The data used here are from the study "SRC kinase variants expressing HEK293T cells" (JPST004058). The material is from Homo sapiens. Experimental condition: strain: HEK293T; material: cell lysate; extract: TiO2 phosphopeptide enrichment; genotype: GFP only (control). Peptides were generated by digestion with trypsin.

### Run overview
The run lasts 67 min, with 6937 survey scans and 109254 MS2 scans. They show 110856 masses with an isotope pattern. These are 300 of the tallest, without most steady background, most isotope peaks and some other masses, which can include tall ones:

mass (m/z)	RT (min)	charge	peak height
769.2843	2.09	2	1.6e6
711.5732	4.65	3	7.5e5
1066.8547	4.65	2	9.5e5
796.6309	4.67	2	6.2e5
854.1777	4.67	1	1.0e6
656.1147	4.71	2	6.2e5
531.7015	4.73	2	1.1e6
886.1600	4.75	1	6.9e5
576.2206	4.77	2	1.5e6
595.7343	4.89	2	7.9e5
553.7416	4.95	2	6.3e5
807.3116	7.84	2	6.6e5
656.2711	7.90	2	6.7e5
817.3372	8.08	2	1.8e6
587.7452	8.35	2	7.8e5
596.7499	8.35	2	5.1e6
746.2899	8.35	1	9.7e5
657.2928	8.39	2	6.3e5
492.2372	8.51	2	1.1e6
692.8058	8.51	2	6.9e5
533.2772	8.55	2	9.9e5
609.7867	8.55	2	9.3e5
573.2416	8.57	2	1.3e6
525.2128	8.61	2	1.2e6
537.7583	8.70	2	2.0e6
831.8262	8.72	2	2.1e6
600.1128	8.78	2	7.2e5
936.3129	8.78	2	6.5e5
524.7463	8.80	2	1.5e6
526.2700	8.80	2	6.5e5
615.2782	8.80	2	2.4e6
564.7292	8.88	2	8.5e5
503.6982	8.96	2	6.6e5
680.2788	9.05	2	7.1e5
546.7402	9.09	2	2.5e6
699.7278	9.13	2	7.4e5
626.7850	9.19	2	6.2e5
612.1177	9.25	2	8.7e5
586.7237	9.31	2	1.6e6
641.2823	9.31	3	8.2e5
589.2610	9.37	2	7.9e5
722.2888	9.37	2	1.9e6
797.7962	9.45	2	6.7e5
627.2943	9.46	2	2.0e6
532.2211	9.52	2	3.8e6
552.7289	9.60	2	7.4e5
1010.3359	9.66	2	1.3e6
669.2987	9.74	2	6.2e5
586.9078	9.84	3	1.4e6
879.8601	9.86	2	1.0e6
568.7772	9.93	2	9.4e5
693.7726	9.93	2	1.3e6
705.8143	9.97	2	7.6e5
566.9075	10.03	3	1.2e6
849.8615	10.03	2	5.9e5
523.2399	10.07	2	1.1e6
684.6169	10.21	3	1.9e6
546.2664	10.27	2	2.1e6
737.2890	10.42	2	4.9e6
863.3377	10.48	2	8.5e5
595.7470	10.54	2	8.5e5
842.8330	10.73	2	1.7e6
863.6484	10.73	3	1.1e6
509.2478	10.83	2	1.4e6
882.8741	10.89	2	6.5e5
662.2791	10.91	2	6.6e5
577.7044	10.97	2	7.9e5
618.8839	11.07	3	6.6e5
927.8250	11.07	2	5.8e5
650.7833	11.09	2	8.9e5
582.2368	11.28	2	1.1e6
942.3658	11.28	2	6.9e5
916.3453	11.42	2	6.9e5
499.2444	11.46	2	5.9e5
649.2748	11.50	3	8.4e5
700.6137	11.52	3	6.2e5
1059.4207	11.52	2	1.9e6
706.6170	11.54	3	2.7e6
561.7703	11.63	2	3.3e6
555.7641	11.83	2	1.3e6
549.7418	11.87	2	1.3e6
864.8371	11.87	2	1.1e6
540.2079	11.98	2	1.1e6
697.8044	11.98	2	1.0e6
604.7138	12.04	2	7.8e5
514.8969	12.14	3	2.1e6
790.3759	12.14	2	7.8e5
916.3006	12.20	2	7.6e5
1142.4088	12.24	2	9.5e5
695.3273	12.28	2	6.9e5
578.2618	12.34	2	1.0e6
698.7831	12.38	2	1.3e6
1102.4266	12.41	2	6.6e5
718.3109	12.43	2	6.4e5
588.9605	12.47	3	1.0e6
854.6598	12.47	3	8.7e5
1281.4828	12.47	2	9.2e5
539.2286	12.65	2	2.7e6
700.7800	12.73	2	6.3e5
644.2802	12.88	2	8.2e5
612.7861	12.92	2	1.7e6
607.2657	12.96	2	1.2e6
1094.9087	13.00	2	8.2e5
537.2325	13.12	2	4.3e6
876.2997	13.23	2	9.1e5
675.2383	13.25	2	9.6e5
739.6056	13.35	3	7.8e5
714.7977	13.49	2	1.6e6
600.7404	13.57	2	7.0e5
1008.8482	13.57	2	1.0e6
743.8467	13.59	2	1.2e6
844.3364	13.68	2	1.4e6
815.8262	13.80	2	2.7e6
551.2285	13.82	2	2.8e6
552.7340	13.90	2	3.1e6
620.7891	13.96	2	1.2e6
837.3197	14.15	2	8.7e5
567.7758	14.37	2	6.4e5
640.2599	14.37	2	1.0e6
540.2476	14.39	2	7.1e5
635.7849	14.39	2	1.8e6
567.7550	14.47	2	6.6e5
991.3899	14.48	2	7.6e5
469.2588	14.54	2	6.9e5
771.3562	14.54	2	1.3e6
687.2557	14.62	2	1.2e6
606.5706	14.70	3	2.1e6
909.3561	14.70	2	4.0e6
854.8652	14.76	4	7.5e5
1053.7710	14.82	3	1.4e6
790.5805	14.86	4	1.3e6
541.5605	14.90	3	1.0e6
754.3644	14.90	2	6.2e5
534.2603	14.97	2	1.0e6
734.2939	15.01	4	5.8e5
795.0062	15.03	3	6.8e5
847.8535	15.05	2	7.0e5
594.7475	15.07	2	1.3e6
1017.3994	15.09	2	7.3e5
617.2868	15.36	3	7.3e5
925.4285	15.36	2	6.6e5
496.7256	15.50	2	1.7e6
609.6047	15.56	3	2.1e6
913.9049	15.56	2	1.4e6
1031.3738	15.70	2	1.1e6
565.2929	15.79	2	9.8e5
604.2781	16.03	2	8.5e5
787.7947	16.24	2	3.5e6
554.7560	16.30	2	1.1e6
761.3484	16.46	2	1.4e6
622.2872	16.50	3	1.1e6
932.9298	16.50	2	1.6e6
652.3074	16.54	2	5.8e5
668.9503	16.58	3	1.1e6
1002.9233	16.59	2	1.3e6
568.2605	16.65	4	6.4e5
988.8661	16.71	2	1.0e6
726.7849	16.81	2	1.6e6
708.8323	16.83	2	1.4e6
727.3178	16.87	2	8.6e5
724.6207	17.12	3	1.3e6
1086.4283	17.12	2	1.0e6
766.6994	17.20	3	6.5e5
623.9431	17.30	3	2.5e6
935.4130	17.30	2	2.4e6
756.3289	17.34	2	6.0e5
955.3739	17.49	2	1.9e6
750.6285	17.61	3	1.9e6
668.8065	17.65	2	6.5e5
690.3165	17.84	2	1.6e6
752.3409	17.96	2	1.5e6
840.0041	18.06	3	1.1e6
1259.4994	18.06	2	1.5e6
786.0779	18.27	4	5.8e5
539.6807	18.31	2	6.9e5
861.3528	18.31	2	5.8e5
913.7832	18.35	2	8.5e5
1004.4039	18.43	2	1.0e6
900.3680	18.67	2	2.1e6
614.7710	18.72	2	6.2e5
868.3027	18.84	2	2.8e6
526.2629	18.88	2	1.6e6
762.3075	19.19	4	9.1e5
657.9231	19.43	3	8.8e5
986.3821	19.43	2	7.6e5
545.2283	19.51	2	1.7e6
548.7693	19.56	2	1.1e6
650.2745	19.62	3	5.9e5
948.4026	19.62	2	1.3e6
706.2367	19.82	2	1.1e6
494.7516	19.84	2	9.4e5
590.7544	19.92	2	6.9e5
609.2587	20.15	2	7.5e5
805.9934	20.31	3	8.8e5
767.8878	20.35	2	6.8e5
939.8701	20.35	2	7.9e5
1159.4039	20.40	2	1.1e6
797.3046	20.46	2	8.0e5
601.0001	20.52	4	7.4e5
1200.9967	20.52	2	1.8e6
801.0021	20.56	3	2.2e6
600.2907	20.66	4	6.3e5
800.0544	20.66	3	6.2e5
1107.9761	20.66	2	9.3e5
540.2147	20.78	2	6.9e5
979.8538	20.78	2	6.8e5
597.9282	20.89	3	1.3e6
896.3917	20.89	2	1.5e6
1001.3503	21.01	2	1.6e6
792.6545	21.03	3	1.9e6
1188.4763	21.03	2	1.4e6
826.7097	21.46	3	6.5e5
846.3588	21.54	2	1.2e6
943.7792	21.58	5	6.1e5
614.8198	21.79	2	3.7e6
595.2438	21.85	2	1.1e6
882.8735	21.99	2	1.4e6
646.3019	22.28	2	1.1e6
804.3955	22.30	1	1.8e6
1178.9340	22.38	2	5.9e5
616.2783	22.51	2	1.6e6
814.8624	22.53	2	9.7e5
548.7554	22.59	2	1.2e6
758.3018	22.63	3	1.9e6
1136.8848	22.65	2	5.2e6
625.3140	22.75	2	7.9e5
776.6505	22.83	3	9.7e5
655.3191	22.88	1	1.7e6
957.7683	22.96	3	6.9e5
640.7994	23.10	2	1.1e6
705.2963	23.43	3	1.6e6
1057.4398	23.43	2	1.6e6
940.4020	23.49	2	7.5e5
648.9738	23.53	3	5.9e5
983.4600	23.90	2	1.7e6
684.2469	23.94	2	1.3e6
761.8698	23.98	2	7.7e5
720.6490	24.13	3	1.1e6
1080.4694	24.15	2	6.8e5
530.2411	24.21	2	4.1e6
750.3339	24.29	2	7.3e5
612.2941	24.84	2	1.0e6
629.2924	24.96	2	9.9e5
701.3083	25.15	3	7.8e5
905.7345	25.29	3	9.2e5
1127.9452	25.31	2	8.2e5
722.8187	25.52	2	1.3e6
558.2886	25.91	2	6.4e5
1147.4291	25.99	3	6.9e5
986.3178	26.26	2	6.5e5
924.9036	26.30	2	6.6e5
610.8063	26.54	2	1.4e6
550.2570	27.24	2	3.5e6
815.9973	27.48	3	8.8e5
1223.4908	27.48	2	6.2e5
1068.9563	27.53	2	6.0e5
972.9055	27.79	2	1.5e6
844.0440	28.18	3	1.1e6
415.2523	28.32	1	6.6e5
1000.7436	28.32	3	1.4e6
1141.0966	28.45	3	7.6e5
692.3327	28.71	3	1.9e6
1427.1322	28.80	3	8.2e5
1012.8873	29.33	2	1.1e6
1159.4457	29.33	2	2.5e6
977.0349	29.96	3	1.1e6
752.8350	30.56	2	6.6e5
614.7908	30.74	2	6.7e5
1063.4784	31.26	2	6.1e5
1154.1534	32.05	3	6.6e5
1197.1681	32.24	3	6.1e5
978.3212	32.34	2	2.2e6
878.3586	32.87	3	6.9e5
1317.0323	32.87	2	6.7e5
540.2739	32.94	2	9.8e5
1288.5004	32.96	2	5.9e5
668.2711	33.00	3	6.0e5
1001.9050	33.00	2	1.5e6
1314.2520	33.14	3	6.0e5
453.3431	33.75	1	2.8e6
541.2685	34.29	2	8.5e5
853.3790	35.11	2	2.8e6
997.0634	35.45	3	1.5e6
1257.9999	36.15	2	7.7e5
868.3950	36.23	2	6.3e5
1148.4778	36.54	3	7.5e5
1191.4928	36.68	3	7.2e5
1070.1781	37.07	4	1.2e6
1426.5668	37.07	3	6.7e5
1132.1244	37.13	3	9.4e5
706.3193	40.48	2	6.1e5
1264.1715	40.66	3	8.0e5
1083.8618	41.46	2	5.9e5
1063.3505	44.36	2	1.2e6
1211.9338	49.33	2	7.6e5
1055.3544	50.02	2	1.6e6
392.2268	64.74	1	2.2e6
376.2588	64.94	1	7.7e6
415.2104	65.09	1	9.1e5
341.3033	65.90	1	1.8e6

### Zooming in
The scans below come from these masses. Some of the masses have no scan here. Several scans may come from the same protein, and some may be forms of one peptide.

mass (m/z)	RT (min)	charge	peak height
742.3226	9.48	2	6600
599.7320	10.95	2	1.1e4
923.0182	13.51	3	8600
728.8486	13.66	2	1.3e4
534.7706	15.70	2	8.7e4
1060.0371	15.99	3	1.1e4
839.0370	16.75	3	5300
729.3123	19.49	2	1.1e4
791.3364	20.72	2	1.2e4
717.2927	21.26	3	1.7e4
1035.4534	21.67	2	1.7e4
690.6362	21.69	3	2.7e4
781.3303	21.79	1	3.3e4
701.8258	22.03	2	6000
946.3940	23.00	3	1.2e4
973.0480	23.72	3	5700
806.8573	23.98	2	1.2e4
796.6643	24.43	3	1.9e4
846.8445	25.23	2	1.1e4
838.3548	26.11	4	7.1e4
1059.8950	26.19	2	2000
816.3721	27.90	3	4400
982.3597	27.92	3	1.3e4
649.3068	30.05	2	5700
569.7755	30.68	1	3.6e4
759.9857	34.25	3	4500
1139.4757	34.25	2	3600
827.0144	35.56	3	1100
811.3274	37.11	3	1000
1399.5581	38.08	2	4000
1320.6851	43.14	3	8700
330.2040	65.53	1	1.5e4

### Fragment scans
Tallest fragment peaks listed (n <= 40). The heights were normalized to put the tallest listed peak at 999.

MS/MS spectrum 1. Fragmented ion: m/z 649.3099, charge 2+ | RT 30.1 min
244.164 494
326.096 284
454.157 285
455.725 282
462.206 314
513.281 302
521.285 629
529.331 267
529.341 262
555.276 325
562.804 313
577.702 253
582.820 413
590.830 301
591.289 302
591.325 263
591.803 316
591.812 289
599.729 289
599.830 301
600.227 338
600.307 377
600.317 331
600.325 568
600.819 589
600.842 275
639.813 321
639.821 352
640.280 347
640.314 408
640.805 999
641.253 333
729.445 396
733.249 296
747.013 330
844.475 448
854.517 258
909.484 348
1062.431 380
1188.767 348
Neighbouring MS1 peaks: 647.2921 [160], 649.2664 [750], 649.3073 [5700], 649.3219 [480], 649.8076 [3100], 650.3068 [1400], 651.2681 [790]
Candidate: GTGS(+79.97)ADSIATLPK 85%
Labelled peaks: 244.164 y2+ +PK; 529.331 y5+ +ATL; 729.445 y7+ +SI; 844.475 y8+ +D; 521.285 y11-H3PO4++; 600.317 prec-H3PO4++; 640.805 prec-NH3++

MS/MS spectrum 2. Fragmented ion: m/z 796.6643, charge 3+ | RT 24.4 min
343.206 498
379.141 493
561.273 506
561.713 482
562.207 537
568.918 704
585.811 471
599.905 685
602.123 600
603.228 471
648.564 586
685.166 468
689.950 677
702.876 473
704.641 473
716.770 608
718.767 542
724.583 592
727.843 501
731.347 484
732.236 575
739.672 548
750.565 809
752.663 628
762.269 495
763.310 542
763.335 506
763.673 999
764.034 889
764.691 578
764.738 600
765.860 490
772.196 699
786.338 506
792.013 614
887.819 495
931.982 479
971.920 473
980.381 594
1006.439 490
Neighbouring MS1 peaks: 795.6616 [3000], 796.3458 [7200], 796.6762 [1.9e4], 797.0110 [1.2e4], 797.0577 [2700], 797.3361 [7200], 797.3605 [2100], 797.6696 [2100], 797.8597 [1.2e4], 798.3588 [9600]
Candidate: AFC(+57.02)SHRS(+79.97)NT(+79.97)PESIAETPPAR 20%; alternatively AFC(+57.02)S(+79.97)HRSNT(+79.97)PESIAETPPAR 15%; alternatively AFC(+57.02)SHRSNT(+79.97)PES(+79.97)IAETPPAR 15%; alternatively AFC(+57.02)SHRSNT(+79.97)PESIAET(+79.97)PPAR 15%
Same sequence; the site is what is uncertain.
Labelled peaks, assuming the first: 343.206 y3+ +PAR; 379.141 b3+ +AFC(+57.02); 603.228 b5+ +SH; 562.207 b9-H3PO4++; 718.767 b12-H3PO4++

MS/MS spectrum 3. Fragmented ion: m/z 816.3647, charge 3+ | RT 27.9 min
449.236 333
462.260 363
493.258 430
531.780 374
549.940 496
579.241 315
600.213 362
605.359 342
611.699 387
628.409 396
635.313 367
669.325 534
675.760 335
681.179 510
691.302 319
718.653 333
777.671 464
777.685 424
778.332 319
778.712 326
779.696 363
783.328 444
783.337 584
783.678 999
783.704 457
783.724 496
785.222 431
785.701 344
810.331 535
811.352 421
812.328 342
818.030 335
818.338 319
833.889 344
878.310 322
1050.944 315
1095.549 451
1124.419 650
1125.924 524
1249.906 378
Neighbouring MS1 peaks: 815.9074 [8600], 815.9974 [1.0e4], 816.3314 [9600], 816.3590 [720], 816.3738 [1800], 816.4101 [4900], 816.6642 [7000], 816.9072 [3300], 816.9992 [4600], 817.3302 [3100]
Candidate: S(+79.97)DILKDPPSEANSIQS(+79.97)ANATTK 20%; alternatively SDILKDPPSEANS(+79.97)IQS(+79.97)ANATTK 15%; alternatively SDILKDPPS(+79.97)EANSIQS(+79.97)ANATTK 10%
Same sequence; the site is what is uncertain.
Labelled peaks, assuming the first: 783.704 prec-H3PO4+++

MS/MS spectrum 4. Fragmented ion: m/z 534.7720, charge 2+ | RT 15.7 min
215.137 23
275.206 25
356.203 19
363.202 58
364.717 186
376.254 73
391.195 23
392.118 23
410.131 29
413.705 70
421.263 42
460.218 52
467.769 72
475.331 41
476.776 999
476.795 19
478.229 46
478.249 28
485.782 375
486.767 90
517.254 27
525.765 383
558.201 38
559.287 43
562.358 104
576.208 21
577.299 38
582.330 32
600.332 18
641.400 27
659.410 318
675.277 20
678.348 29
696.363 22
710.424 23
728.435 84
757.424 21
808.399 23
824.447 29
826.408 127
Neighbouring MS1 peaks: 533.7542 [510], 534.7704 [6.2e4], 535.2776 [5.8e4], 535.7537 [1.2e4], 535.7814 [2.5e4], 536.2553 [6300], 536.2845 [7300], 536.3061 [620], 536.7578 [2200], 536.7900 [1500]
Candidate: EIS(+79.97)PSVTKK 99%
Labelled peaks: 275.206 y2+ +KK; 376.254 y3+ +T; 475.331 y4+ +V; 562.358 y5+ +S; 659.410 y6+ +P; 826.408 y7+ +S(+79.97); 413.705 y7++; 410.131 b3+ +EIS(+79.97); 641.400 y6-H2O+; 728.435 y7-H3PO4+; 808.399 y7-H2O+; 364.717 y7-H3PO4++; 421.263 y8-H3PO4++; 392.118 b3-H2O+; 576.208 b5-H2O+; 675.277 b6-H2O+; 696.363 b7-H3PO4+; 824.447 b8-H3PO4+; 215.137 a2+; 485.782 prec-H3PO4++; 525.765 prec-H2O++

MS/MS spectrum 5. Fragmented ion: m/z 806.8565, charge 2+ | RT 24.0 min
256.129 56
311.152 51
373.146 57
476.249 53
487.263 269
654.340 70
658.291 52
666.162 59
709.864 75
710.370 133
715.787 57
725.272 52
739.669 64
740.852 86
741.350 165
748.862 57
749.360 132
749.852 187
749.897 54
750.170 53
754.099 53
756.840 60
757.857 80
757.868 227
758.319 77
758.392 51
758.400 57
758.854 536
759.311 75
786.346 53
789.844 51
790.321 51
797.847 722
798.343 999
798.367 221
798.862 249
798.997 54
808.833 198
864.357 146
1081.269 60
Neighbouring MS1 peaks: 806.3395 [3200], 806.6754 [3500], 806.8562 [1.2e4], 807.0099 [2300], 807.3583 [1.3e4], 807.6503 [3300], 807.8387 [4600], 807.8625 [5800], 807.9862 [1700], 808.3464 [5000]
Candidate: QNFSSQS(+79.97)LEHVEK 45%; alternatively QNFS(+79.97)SQSLEHVEK 5%; alternatively QNFSS(+79.97)QSLEHVEK 5%
Same sequence; the site is what is uncertain.
Labelled peaks, assuming the first: 476.249 y8-H3PO4++; 373.146 b3-NH3+; 757.868 prec-H3PO4++; 797.847 prec-H2O++; 798.343 prec-NH3++

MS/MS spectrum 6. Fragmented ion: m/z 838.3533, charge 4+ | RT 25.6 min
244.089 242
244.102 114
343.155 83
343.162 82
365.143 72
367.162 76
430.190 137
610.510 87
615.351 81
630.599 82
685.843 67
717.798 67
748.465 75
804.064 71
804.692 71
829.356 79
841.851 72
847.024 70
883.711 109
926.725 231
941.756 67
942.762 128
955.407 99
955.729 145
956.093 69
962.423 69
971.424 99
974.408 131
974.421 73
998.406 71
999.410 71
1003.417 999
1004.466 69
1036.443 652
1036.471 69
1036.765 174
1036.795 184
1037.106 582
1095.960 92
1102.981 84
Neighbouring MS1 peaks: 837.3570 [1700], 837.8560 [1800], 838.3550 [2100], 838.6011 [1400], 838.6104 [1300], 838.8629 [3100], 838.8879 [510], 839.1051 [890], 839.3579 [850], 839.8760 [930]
Candidate: DQVSGSGANNTEWDTGY(+79.97)DSDERRDAPSVNK 50%; alternatively DQVSGSGANNTEWDTGYDS(+79.97)DERRDAPSVNK 15%; alternatively DQVSGSGANNTEWDT(+79.97)GYDSDERRDAPSVNK 15%
Same sequence; the site is what is uncertain.
Labelled peaks, assuming the first: 615.351 y6+; 630.599 y16+++; 1095.960 y18++ +WD; 883.711 y22+++; 955.407 y25+++ +SGA; 974.408 y26+++ +G; 1003.417 y27+++ +S; 1036.443 y28+++ +V; 244.089 b2+ +DQ; 343.162 b3+ +V; 430.190 b4+ +S

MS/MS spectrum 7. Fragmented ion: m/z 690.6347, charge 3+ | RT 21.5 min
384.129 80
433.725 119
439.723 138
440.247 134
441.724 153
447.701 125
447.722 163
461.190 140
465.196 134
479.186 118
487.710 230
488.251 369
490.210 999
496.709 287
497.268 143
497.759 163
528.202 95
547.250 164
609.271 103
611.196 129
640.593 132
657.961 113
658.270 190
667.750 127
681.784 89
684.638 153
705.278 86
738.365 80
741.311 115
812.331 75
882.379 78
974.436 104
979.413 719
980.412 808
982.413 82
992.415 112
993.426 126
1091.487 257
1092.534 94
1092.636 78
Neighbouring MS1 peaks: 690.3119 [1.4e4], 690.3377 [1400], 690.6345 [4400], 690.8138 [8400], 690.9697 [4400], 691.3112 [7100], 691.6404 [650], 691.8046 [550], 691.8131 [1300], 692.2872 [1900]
Candidate: RSSQPS(+79.97)PTAVPASDS(+79.97)PPTK 35%; alternatively RSSQPS(+79.97)PTAVPASDSPPT(+79.97)K 5%; alternatively RSS(+79.97)QPSPTAVPASDS(+79.97)PPTK 5%
Same sequence; the site is what is uncertain.
Labelled peaks, assuming the first: 609.271 y5+; 979.413 y9+; 490.210 y9++; 461.190 b8++; 992.415 b9+ +A; 496.709 b9++; 1091.487 b10+ +V; 705.278 b6-H2O+; 447.722 b9-H3PO4++; 487.710 b9-H2O++; 497.268 b10-H3PO4++; 684.638 prec-H2O+++; 980.412 y9+ isotope; 993.426 b9+ isotope

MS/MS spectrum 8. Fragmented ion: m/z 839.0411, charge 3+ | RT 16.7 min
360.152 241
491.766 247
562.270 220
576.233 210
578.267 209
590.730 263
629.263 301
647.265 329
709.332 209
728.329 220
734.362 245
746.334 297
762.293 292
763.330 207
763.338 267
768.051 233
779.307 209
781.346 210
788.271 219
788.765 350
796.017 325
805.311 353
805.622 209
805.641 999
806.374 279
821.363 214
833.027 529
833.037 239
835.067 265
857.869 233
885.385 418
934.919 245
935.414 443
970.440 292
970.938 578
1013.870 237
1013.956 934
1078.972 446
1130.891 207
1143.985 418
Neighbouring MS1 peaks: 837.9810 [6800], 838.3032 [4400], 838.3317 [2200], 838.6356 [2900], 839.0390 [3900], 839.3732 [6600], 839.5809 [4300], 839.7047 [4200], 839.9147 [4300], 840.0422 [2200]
Candidate: EVMESAVGNSSGSGQNEES(+79.97)PRKR 55%; alternatively EVMESAVGNS(+79.97)SGSGQNEESPRKR 15%; alternatively EVMESAVGNSSGS(+79.97)GQNEESPRKR 10%; alternatively EVMESAVGNSS(+79.97)GSGQNEESPRKR 10%
Same sequence; the site is what is uncertain.
Labelled peaks, assuming the first: 885.385 y16++; 934.919 y17++ +V; 970.440 y18++ +A; 1013.956 y19++ +S; 1143.985 y21++ +ME; 796.017 y22+++ +V; 360.152 b3+ +EVM; 576.233 b5+ +ES; 647.265 b6+ +A; 746.334 b7+ +V; 629.263 b6-H2O+; 728.329 b7-H2O+; 806.374 prec-H3PO4+++; 833.027 prec-H2O+++; 935.414 y17++ isotope; 970.938 y18++ isotope

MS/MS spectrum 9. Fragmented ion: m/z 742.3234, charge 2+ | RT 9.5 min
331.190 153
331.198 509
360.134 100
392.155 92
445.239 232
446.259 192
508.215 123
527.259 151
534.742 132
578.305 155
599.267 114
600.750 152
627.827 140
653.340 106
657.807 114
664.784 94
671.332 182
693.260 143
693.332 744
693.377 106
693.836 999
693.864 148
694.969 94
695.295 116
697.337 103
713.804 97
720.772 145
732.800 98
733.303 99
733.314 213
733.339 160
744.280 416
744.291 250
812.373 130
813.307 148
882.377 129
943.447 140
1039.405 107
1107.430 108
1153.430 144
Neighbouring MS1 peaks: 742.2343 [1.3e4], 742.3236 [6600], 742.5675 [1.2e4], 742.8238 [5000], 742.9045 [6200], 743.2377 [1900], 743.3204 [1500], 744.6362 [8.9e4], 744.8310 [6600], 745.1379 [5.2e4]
Candidate: GTEETKS(+79.97)PENPSK 70%; alternatively GTEET(+79.97)KSPENPSK 15%
Same sequence; the site is what is uncertain.
Labelled peaks, assuming the first: 331.198 y3+ +PSK; 445.239 y4+ +N; 671.332 y6+ +PE; 713.804 y12++; 813.307 b7+; 1039.405 b9+ +PE; 1153.430 b10+ +N; 812.373 b8-H3PO4+; 693.332 prec-H3PO4++; 733.314 prec-H2O++; 693.836 prec-H3PO4++ isotope

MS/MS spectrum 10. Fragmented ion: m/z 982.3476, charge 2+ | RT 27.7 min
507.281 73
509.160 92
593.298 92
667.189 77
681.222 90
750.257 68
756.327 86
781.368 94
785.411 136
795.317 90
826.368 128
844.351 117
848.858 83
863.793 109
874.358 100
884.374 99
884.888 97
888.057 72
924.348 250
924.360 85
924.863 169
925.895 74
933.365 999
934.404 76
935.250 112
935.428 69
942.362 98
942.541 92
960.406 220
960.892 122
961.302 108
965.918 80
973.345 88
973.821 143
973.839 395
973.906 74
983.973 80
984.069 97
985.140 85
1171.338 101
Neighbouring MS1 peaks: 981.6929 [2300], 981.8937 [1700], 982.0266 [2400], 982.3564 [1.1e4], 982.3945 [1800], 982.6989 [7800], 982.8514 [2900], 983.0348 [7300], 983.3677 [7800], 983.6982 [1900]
Candidate: none found

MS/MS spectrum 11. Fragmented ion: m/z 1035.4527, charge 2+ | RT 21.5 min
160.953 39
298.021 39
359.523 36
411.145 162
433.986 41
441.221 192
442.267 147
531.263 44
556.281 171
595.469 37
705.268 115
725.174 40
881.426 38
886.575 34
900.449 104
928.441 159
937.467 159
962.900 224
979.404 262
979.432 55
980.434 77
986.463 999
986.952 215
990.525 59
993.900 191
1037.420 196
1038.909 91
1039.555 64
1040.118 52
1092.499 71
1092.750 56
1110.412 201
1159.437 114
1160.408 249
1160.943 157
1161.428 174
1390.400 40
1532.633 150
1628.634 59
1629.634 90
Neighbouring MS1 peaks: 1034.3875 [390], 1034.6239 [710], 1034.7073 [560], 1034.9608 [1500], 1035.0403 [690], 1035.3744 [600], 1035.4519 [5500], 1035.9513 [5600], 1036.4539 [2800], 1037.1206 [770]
Candidate: RSS(+79.97)QPSPTAVPASDS(+79.97)PPTK 20%; alternatively RS(+79.97)SQPSPTAVPASDS(+79.97)PPTK 15%; alternatively RSS(+79.97)QPSPTAVPAS(+79.97)DSPPTK 5%; alternatively RS(+79.97)SQPSPTAVPAS(+79.97)DSPPTK 5%
Same sequence; the site is what is uncertain.
Labelled peaks, assuming the first: 442.267 y4+; 979.404 y9+; 411.145 b3+ +RSS(+79.97); 1628.634 b15+; 881.426 y9-H3PO4+; 441.221 b4-H3PO4+; 705.268 b6-H2O+; 986.463 prec-H3PO4++; 1629.634 b15+ isotope

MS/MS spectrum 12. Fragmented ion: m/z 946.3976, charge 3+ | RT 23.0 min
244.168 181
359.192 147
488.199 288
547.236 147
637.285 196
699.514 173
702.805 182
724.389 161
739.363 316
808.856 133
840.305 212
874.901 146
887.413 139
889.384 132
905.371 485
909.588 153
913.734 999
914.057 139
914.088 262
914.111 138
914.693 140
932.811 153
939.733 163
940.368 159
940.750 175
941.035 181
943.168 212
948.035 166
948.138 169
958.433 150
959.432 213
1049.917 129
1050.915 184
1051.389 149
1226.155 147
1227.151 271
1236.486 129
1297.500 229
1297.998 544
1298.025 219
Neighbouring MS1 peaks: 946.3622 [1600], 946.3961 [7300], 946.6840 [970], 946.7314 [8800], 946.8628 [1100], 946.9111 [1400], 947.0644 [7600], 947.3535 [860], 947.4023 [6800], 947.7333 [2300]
Candidate: DKEDSDELEEGRGGVS(+79.97)EGEPDPADPK 55%
Labelled peaks: 244.168 y2+ +PK; 359.192 y3+ +D; 739.363 y7+; 488.199 b4+; 808.856 b15++; 1049.917 b19++; 1297.500 b24++; 913.734 prec-H3PO4+++; 1297.998 b24++ isotope

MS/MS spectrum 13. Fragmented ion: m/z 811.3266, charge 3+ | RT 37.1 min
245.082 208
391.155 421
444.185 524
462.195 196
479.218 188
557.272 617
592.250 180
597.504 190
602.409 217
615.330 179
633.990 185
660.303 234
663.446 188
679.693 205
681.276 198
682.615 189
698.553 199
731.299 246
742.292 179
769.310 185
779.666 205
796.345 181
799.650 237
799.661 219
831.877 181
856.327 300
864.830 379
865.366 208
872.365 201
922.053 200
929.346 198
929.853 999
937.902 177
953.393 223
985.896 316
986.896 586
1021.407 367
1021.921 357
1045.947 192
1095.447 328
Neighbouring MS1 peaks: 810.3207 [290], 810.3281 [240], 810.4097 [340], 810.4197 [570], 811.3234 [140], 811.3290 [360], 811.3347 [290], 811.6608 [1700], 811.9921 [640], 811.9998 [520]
Candidate: ENFALEC(+57.02)SPAFQVS(+79.97)DDEHEK 75%; alternatively ENFALEC(+57.02)S(+79.97)PAFQVSDDEHEK 15%
Same sequence; the site is what is uncertain.
Labelled peaks, assuming the first: 864.830 y14++; 929.346 y15++ +E; 985.896 y16++ +L; 1021.407 y17++ +A; 681.276 y17+++; 391.155 b3+ +ENF; 462.195 b4+ +A; 856.327 y14-NH3++; 1045.947 y18-H3PO4++; 444.185 b4-H2O+; 557.272 b5-H2O+

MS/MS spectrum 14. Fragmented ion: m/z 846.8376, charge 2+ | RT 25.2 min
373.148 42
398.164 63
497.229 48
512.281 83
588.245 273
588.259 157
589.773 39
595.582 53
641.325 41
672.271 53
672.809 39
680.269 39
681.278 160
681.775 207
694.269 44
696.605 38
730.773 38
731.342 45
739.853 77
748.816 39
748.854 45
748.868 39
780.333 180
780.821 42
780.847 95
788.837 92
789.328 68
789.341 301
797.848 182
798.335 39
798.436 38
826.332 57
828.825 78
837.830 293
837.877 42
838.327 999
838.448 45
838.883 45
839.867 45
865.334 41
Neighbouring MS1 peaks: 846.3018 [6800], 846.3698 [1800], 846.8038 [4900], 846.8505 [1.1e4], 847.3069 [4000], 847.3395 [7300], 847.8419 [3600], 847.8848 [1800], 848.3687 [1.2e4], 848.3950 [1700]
Candidate: QNFS(+79.97)SQS(+79.97)LEHVEK 25%; alternatively QNFSS(+79.97)QS(+79.97)LEHVEK 20%; alternatively QNFS(+79.97)S(+79.97)QSLEHVEK 15%
Same sequence; the site is what is uncertain.
Labelled peaks, assuming the first: 512.281 y4+; 641.325 y5+ +E; 373.148 b3-NH3+; 797.848 prec-H3PO4++; 837.830 prec-H2O++; 838.327 prec-NH3++

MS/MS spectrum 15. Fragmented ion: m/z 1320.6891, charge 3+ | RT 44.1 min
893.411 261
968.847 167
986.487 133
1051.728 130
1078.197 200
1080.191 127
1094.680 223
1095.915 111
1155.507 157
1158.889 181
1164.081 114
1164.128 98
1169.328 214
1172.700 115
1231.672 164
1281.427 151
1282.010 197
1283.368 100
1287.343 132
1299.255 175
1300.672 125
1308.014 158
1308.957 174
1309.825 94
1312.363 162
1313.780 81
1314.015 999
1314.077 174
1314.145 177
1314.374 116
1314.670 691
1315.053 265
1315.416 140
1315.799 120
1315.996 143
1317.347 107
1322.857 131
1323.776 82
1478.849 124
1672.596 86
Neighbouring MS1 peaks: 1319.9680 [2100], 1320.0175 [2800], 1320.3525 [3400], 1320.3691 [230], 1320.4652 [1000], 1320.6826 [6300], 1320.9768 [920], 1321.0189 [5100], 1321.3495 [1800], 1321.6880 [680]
Candidate: unassigned

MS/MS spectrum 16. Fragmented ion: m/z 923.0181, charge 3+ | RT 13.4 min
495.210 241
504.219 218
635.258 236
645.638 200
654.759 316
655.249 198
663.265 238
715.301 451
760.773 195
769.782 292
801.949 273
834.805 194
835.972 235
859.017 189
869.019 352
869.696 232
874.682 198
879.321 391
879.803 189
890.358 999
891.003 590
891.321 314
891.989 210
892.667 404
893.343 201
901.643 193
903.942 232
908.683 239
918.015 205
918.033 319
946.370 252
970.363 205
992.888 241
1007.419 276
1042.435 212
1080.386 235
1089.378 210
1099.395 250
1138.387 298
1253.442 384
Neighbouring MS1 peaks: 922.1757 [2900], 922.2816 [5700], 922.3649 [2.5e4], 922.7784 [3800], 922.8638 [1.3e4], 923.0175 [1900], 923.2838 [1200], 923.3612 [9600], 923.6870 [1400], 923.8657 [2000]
Candidate: YVTKPNS(+79.97)DDEDDGDEKEDDEEDK 85%; alternatively YVT(+79.97)KPNSDDEDDGDEKEDDEEDK 5%
Same sequence; the site is what is uncertain.
Labelled peaks, assuming the first: 635.258 y5+; 879.321 y7+ +ED; 1007.419 y8+ +K; 504.219 y8++; 654.759 y11++ +GDE; 769.782 y13++ +DD; 1138.387 y19++; 1253.442 b21++; 495.210 y8-H2O++; 760.773 y13-H2O++; 1089.378 y19-H3PO4++; 890.358 prec-H3PO4+++

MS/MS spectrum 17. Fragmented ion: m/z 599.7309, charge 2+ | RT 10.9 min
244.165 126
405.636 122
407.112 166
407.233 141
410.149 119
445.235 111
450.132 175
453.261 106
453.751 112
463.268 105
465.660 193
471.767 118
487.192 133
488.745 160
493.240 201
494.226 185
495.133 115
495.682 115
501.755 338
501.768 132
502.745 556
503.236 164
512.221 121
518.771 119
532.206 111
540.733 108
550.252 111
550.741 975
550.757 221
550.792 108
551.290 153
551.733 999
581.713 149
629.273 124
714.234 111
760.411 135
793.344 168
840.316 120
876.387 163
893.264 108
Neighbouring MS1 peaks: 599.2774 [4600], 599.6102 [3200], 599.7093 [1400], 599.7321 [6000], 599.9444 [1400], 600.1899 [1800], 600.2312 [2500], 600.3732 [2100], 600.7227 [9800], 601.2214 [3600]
Candidate: SHT(+79.97)PSPTS(+79.97)PK 35%; alternatively SHT(+79.97)PS(+79.97)PTSPK 15%; alternatively S(+79.97)HTPSPTS(+79.97)PK 15%; alternatively S(+79.97)HTPS(+79.97)PTSPK 10%
Same sequence; the site is what is uncertain.
Labelled peaks, assuming the first: 244.165 y2+ +PK; 512.221 y4+ +TS(+79.97); 793.344 y7+ +PSP; 876.387 y8-H3PO4+; 550.741 prec-H3PO4++

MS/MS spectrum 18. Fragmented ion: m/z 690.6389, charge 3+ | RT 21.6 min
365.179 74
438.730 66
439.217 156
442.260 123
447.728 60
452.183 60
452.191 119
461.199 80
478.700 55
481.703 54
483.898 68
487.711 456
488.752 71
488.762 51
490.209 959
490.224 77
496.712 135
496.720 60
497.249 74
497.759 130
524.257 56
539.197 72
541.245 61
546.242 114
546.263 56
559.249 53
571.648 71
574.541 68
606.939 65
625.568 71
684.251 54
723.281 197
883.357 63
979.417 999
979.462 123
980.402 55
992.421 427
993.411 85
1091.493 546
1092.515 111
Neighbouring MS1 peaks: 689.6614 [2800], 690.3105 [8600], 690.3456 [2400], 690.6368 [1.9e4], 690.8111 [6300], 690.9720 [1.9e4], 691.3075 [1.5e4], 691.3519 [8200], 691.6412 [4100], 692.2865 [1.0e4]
Candidate: RSSQPS(+79.97)PTAVPASDS(+79.97)PPTK 25%; alternatively RS(+79.97)SQPSPTAVPASDS(+79.97)PPTK 20%; alternatively RSS(+79.97)QPSPTAVPASDS(+79.97)PPTK 20%; alternatively RSSQPS(+79.97)PTAVPAS(+79.97)DSPPTK 10%
Same sequence; the site is what is uncertain.
Labelled peaks, assuming the first: 442.260 y4+; 979.417 y9+; 490.209 y9++; 723.281 b6+; 461.199 b8++ +PT; 992.421 b9+ +A; 496.712 b9++; 1091.493 b10+ +V; 546.242 b10++; 481.703 y9-NH3++; 452.191 b8-H2O++; 447.728 b9-H3PO4++; 487.711 b9-H2O++

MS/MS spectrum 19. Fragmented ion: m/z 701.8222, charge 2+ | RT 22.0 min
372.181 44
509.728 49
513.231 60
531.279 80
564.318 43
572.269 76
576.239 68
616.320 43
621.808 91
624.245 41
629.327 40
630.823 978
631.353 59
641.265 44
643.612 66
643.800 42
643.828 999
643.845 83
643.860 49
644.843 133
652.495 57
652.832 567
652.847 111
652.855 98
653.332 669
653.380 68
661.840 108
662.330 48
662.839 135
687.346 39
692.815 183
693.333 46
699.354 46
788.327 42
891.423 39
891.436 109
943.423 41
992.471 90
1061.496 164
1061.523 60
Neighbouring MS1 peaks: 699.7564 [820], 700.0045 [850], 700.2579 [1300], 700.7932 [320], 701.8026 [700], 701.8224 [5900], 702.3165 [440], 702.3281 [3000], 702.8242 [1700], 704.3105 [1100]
Candidate: RGLNSSFETS(+79.97)PK 80%; alternatively RGLNSSFET(+79.97)SPK 5%
Same sequence; the site is what is uncertain.
Labelled peaks, assuming the first: 641.265 y5+; 788.327 y6+ +F; 891.436 b8+; 992.471 b9+ +T; 1061.496 b10-H3PO4+; 652.832 prec-H3PO4++; 692.815 prec-H2O++; 653.332 prec-H3PO4++ isotope

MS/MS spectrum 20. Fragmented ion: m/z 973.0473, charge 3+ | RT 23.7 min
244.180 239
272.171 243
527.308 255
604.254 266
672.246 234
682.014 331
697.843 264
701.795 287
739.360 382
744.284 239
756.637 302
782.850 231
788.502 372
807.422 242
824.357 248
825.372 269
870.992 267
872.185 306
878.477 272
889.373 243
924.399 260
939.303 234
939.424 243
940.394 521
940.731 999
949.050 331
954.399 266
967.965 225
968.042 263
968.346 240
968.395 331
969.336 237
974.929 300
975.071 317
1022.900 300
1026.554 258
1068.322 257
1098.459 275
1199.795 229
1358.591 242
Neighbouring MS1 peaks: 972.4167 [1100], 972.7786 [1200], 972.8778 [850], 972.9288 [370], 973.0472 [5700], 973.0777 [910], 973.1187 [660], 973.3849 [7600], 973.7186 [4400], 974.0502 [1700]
Candidate: DKEDS(+79.97)DELEEGRGGVS(+79.97)EGEPDPADPK 60%
Labelled peaks: 739.360 y7+; 824.357 y16++; 672.246 b6-H3PO4+; 940.394 prec-H3PO4+++; 940.731 prec-H3PO4+++ isotope

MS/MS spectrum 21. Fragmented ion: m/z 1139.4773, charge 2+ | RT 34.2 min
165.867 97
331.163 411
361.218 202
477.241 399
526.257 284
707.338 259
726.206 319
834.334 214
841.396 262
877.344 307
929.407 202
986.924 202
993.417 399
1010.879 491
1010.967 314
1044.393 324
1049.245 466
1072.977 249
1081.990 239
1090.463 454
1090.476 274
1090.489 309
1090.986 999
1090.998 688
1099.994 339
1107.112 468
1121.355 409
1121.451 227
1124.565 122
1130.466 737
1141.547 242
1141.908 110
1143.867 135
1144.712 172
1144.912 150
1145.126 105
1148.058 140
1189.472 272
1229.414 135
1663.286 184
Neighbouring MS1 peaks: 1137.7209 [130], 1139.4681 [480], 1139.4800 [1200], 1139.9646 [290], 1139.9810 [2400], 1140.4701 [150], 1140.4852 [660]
Candidate: S(+79.97)LSEIHSPNIQDS(+79.97)SFDSVR 30%; alternatively S(+79.97)LSEIHSPNIQDSS(+79.97)FDSVR 15%; alternatively SLSEIHS(+79.97)PNIQDS(+79.97)SFDSVR 5%
Same sequence; the site is what is uncertain.
Labelled peaks, assuming the first: 361.218 y3+ +SVR; 877.344 y7+; 834.334 b7+; 1090.489 prec-H3PO4++; 1130.466 prec-H2O++; 1090.998 prec-H3PO4++ isotope

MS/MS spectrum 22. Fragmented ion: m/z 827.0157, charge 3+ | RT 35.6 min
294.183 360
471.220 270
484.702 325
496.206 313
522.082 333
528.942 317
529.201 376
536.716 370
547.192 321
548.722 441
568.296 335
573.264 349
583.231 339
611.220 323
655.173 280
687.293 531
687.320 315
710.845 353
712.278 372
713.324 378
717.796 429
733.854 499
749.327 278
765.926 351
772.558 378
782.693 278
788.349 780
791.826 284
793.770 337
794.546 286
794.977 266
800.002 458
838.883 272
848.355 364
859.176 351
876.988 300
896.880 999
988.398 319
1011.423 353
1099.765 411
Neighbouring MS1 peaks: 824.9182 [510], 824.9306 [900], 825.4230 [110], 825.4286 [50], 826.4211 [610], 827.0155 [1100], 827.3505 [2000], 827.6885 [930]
Candidate: VEQNSEPC(+57.02)AGSSSES(+79.97)DLQTVFK 30%; alternatively VEQNSEPC(+57.02)AGSSSESDLQT(+79.97)VFK 15%; alternatively VEQNSEPC(+57.02)AGSSS(+79.97)ESDLQTVFK 10%
Same sequence; the site is what is uncertain.
Labelled peaks, assuming the first: 294.183 y2+ +FK; 848.355 y15++; 896.880 y16++ +P; 471.220 b4+; 687.293 b6+ +SE

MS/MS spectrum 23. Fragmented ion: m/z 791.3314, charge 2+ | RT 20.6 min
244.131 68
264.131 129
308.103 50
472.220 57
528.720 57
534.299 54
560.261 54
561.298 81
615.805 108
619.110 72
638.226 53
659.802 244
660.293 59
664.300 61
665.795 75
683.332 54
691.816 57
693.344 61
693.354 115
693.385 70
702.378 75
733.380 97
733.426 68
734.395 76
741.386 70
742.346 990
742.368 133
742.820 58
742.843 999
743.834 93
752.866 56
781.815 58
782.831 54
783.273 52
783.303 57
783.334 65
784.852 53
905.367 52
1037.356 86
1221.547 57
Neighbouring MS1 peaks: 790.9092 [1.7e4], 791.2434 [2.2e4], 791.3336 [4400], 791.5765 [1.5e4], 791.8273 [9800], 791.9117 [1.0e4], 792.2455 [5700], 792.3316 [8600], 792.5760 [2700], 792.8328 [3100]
Candidate: TKDS(+79.97)GS(+79.97)ISLQETR 65%; alternatively T(+79.97)KDSGS(+79.97)ISLQETR 10%; alternatively T(+79.97)KDS(+79.97)GSISLQETR 5%
Same sequence; the site is what is uncertain.
Labelled peaks, assuming the first: 733.380 y6+; 691.816 y12-H3PO4++; 638.226 b6-H3PO4+; 742.346 prec-H3PO4++; 782.831 prec-NH3++; 742.843 prec-H3PO4++ isotope; 783.334 prec-NH3++ isotope

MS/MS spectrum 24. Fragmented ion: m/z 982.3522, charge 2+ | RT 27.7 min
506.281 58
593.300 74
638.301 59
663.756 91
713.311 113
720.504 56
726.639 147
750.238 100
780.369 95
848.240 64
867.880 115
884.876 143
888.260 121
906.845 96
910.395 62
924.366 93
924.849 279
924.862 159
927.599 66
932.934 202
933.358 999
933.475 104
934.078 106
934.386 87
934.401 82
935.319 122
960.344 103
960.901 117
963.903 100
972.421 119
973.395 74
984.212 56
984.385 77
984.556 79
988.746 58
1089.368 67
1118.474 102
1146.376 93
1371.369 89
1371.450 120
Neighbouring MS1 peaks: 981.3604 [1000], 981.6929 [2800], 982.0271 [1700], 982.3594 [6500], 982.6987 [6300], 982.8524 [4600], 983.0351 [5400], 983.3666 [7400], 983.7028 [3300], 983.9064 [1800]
Candidate: none found

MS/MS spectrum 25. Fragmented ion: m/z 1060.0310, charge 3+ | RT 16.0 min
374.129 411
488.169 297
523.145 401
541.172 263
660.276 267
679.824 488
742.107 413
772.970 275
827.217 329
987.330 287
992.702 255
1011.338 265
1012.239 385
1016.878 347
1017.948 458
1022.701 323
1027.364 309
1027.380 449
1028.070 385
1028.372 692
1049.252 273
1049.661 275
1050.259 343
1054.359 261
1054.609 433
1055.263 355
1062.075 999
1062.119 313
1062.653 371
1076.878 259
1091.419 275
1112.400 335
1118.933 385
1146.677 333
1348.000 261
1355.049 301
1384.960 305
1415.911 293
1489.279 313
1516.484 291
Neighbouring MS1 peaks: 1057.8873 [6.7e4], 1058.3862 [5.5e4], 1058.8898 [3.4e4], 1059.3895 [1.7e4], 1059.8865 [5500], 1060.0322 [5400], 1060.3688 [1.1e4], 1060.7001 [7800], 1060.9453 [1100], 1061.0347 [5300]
Candidate: DSGNNS(+79.97)GDQATEEEEGGYS(+79.97)C(+57.02)GTAESHDSK 15%; alternatively DSGNNS(+79.97)GDQATEEEEGGYSC(+57.02)GTAES(+79.97)HDSK 10%; alternatively DSGNNS(+79.97)GDQATEEEEGGYSC(+57.02)GTAESHDS(+79.97)K 10%; alternatively DSGNNS(+79.97)GDQATEEEEGGY(+79.97)SC(+57.02)GTAESHDSK 5%
Same sequence; the site is what is uncertain.
Labelled peaks, assuming the first: 1076.878 y19++; 1112.400 y20++ +A; 374.129 b4+; 488.169 b5+ +N; 827.217 b8+ +S(+79.97)GD; 1516.484 b28++; 1027.364 prec-H3PO4+++; 1054.359 prec-NH3+++

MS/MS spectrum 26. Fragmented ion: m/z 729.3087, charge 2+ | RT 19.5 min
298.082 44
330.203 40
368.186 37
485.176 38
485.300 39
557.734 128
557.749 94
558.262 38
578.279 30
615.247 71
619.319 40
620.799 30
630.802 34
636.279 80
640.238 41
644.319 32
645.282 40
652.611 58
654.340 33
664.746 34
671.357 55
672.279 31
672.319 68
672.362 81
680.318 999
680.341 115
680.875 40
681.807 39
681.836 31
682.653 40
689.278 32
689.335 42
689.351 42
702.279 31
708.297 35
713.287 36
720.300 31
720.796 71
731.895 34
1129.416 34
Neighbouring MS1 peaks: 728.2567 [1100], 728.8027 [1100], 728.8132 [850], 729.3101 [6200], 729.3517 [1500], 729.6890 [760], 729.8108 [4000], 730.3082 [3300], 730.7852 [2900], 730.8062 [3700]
Candidate: VEDS(+79.97)FEGERPGR 90%
Labelled peaks: 485.300 y4+; 671.357 y6+ +GE; 557.734 y9++ +S(+79.97)FE; 615.247 y10++ +D; 1129.416 b9+; 654.340 y6-NH3+; 689.278 b6-H3PO4+; 680.318 prec-H3PO4++; 720.300 prec-H2O++; 720.796 prec-NH3++

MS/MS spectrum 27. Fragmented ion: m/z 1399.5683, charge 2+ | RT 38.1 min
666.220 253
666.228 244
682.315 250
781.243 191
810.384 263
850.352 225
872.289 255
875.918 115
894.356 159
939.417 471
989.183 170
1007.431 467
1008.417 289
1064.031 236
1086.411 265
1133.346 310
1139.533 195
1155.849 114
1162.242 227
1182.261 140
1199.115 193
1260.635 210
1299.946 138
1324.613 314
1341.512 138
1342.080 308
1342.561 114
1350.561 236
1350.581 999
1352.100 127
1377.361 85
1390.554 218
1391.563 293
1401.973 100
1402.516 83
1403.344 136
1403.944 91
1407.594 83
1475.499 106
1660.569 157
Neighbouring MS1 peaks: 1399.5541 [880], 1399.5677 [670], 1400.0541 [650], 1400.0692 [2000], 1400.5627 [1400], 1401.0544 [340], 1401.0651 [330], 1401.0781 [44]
Candidate: EYEEDDILAS(+79.97)DDPSSIEQYENTR 60%; alternatively EYEEDDILASDDPS(+79.97)SIEQYENTR 25%
Same sequence; the site is what is uncertain.
Labelled peaks, assuming the first: 682.315 y5+; 810.384 y6+ +Q; 939.417 y7+ +E; 1139.533 y9+ +SI; 666.228 b5+; 781.243 b6+ +D; 1007.431 b8+ +IL; 1475.499 b12+; 1350.581 prec-H3PO4++; 1390.554 prec-H2O++

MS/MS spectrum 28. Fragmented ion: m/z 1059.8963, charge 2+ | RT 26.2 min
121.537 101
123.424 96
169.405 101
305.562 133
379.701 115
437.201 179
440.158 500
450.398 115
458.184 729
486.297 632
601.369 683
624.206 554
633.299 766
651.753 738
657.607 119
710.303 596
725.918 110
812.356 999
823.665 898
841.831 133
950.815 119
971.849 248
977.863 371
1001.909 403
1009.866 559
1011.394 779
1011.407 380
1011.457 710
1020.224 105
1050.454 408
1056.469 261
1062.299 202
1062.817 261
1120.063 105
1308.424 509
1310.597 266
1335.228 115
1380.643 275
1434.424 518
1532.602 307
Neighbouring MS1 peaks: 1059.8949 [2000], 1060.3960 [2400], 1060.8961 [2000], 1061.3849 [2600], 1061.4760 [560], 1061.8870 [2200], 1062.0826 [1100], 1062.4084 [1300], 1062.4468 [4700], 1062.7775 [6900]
Candidate: C(+57.02)QS(+79.97)VSS(+79.97)AGELETENYER 25%; alternatively C(+57.02)QSVS(+79.97)S(+79.97)AGELETENYER 15%; alternatively C(+57.02)QS(+79.97)VS(+79.97)SAGELETENYER 15%
Same sequence; the site is what is uncertain.
Labelled peaks, assuming the first: 710.303 y5+; 1310.597 y11+; 1308.424 b11+

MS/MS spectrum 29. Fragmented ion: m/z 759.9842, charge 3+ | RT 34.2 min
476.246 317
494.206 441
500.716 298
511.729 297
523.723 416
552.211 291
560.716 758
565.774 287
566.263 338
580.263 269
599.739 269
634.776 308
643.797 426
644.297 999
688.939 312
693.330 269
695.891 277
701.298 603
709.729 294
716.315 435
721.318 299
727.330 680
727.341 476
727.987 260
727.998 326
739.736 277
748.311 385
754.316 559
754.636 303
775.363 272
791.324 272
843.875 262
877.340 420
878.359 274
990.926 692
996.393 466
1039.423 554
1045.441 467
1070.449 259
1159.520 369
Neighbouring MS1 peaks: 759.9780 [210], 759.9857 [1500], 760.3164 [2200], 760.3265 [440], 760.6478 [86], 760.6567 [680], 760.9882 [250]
Candidate: SLSEIHS(+79.97)PNIQDS(+79.97)SFDSVR 45%; alternatively SLSEIHS(+79.97)PNIQDSS(+79.97)FDSVR 30%
Same sequence; the site is what is uncertain.
Labelled peaks, assuming the first: 476.246 y4+; 877.340 y7+ +S(+79.97)SF; 560.716 y9++ +QD; 1039.423 y17++; 1045.441 b9+; 643.797 b11++ +IQ; 701.298 b12++ +D; 693.330 y6-NH3+; 511.729 y9-H3PO4++; 552.211 y9-NH3++; 634.776 b11-H2O++; 727.330 prec-H3PO4+++; 754.316 prec-NH3+++

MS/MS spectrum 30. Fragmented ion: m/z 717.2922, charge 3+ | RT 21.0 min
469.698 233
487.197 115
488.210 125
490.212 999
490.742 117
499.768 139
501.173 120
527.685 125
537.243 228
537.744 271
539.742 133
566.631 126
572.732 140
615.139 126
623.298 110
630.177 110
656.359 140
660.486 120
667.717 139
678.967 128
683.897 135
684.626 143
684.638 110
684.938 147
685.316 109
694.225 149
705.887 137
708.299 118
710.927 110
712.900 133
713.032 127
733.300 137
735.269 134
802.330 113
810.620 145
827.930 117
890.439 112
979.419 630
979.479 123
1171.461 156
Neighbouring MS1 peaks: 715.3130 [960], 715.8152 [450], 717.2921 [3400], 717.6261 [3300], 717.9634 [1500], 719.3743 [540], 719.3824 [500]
Candidate: RSS(+79.97)QPS(+79.97)PTAVPASDS(+79.97)PPTK 15%; alternatively RS(+79.97)SQPS(+79.97)PTAVPASDS(+79.97)PPTK 15%
Same sequence; the site is what is uncertain.
Labelled peaks, assuming the first: 979.419 y9+; 490.212 y9++; 539.742 y10++ +V; 1171.461 b10+; 802.330 b7-H3PO4+; 537.243 b10-H3PO4++; 684.638 prec-H3PO4+++; 537.744 b10-H3PO4++ isotope

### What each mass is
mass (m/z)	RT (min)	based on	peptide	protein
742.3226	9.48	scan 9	GTEETKS(+79.97)PENPSK (site uncertain)	ALG13
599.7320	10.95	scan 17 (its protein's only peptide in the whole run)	SHT(+79.97)PSPTS(+79.97)PK (only a guess)	CAP2, if the peptide is right (rests on one peptide)
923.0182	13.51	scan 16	YVTKPNS(+79.97)DDEDDGDEKEDDEEDK (site uncertain)	USP11
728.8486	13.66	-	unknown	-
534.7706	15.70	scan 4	EIS(+79.97)PSVTKK	RYBP
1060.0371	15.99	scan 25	DSGNNS(+79.97)GDQATEEEEGGYS(+79.97)C(+57.02)GTAESHDSK (only a guess)	TGS1, if the peptide is right
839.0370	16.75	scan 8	EVMESAVGNSSGSGQNEES(+79.97)PRKR (site uncertain)	FBXO28
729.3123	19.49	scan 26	VEDS(+79.97)FEGERPGR	BEND3
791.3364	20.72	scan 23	TKDS(+79.97)GS(+79.97)ISLQETR (site uncertain)	SLK
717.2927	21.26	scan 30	RSS(+79.97)QPS(+79.97)PTAVPASDS(+79.97)PPTK (only a guess)	MAP7D1, if the peptide is right
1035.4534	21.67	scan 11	RSS(+79.97)QPSPTAVPASDS(+79.97)PPTK (only a guess)	MAP7D1, if the peptide is right
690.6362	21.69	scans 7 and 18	RSSQPS(+79.97)PTAVPASDS(+79.97)PPTK (only a guess)	MAP7D1, if the peptide is right
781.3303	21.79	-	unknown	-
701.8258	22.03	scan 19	RGLNSSFETS(+79.97)PK (site uncertain)	VRK3
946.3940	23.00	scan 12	DKEDSDELEEGRGGVS(+79.97)EGEPDPADPK (uncertain)	RCOR2, if the peptide is right
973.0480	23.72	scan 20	DKEDS(+79.97)DELEEGRGGVS(+79.97)EGEPDPADPK (uncertain)	RCOR2, if the peptide is right
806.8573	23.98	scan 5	QNFSSQS(+79.97)LEHVEK (only a guess)	ERCC6L, if the peptide is right
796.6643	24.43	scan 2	AFC(+57.02)SHRS(+79.97)NT(+79.97)PESIAETPPAR (only a guess)	IRS2, if the peptide is right
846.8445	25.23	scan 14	QNFS(+79.97)SQS(+79.97)LEHVEK (only a guess)	ERCC6L, if the peptide is right
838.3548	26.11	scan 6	DQVSGSGANNTEWDTGY(+79.97)DSDERRDAPSVNK (uncertain)	FRS2, if the peptide is right
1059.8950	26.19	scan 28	C(+57.02)QS(+79.97)VSS(+79.97)AGELETENYER (only a guess)	TGS1, if the peptide is right
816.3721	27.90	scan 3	S(+79.97)DILKDPPSEANSIQS(+79.97)ANATTK (only a guess)	RYBP, if the peptide is right
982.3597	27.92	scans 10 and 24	unknown	-
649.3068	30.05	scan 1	GTGS(+79.97)ADSIATLPK	ERCC6L
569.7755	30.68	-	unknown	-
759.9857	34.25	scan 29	SLSEIHS(+79.97)PNIQDS(+79.97)SFDSVR (only a guess)	SGO2, if the peptide is right
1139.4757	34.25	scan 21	S(+79.97)LSEIHSPNIQDS(+79.97)SFDSVR (only a guess)	SGO2, if the peptide is right
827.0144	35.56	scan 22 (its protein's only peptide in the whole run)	VEQNSEPC(+57.02)AGSSSES(+79.97)DLQTVFK (only a guess)	UBR7, if the peptide is right (rests on one peptide)
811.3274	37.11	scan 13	ENFALEC(+57.02)SPAFQVS(+79.97)DDEHEK (site uncertain)	SGO2
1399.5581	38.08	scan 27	EYEEDDILAS(+79.97)DDPSSIEQYENTR (site uncertain)	TGS1
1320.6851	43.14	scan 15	unknown	-
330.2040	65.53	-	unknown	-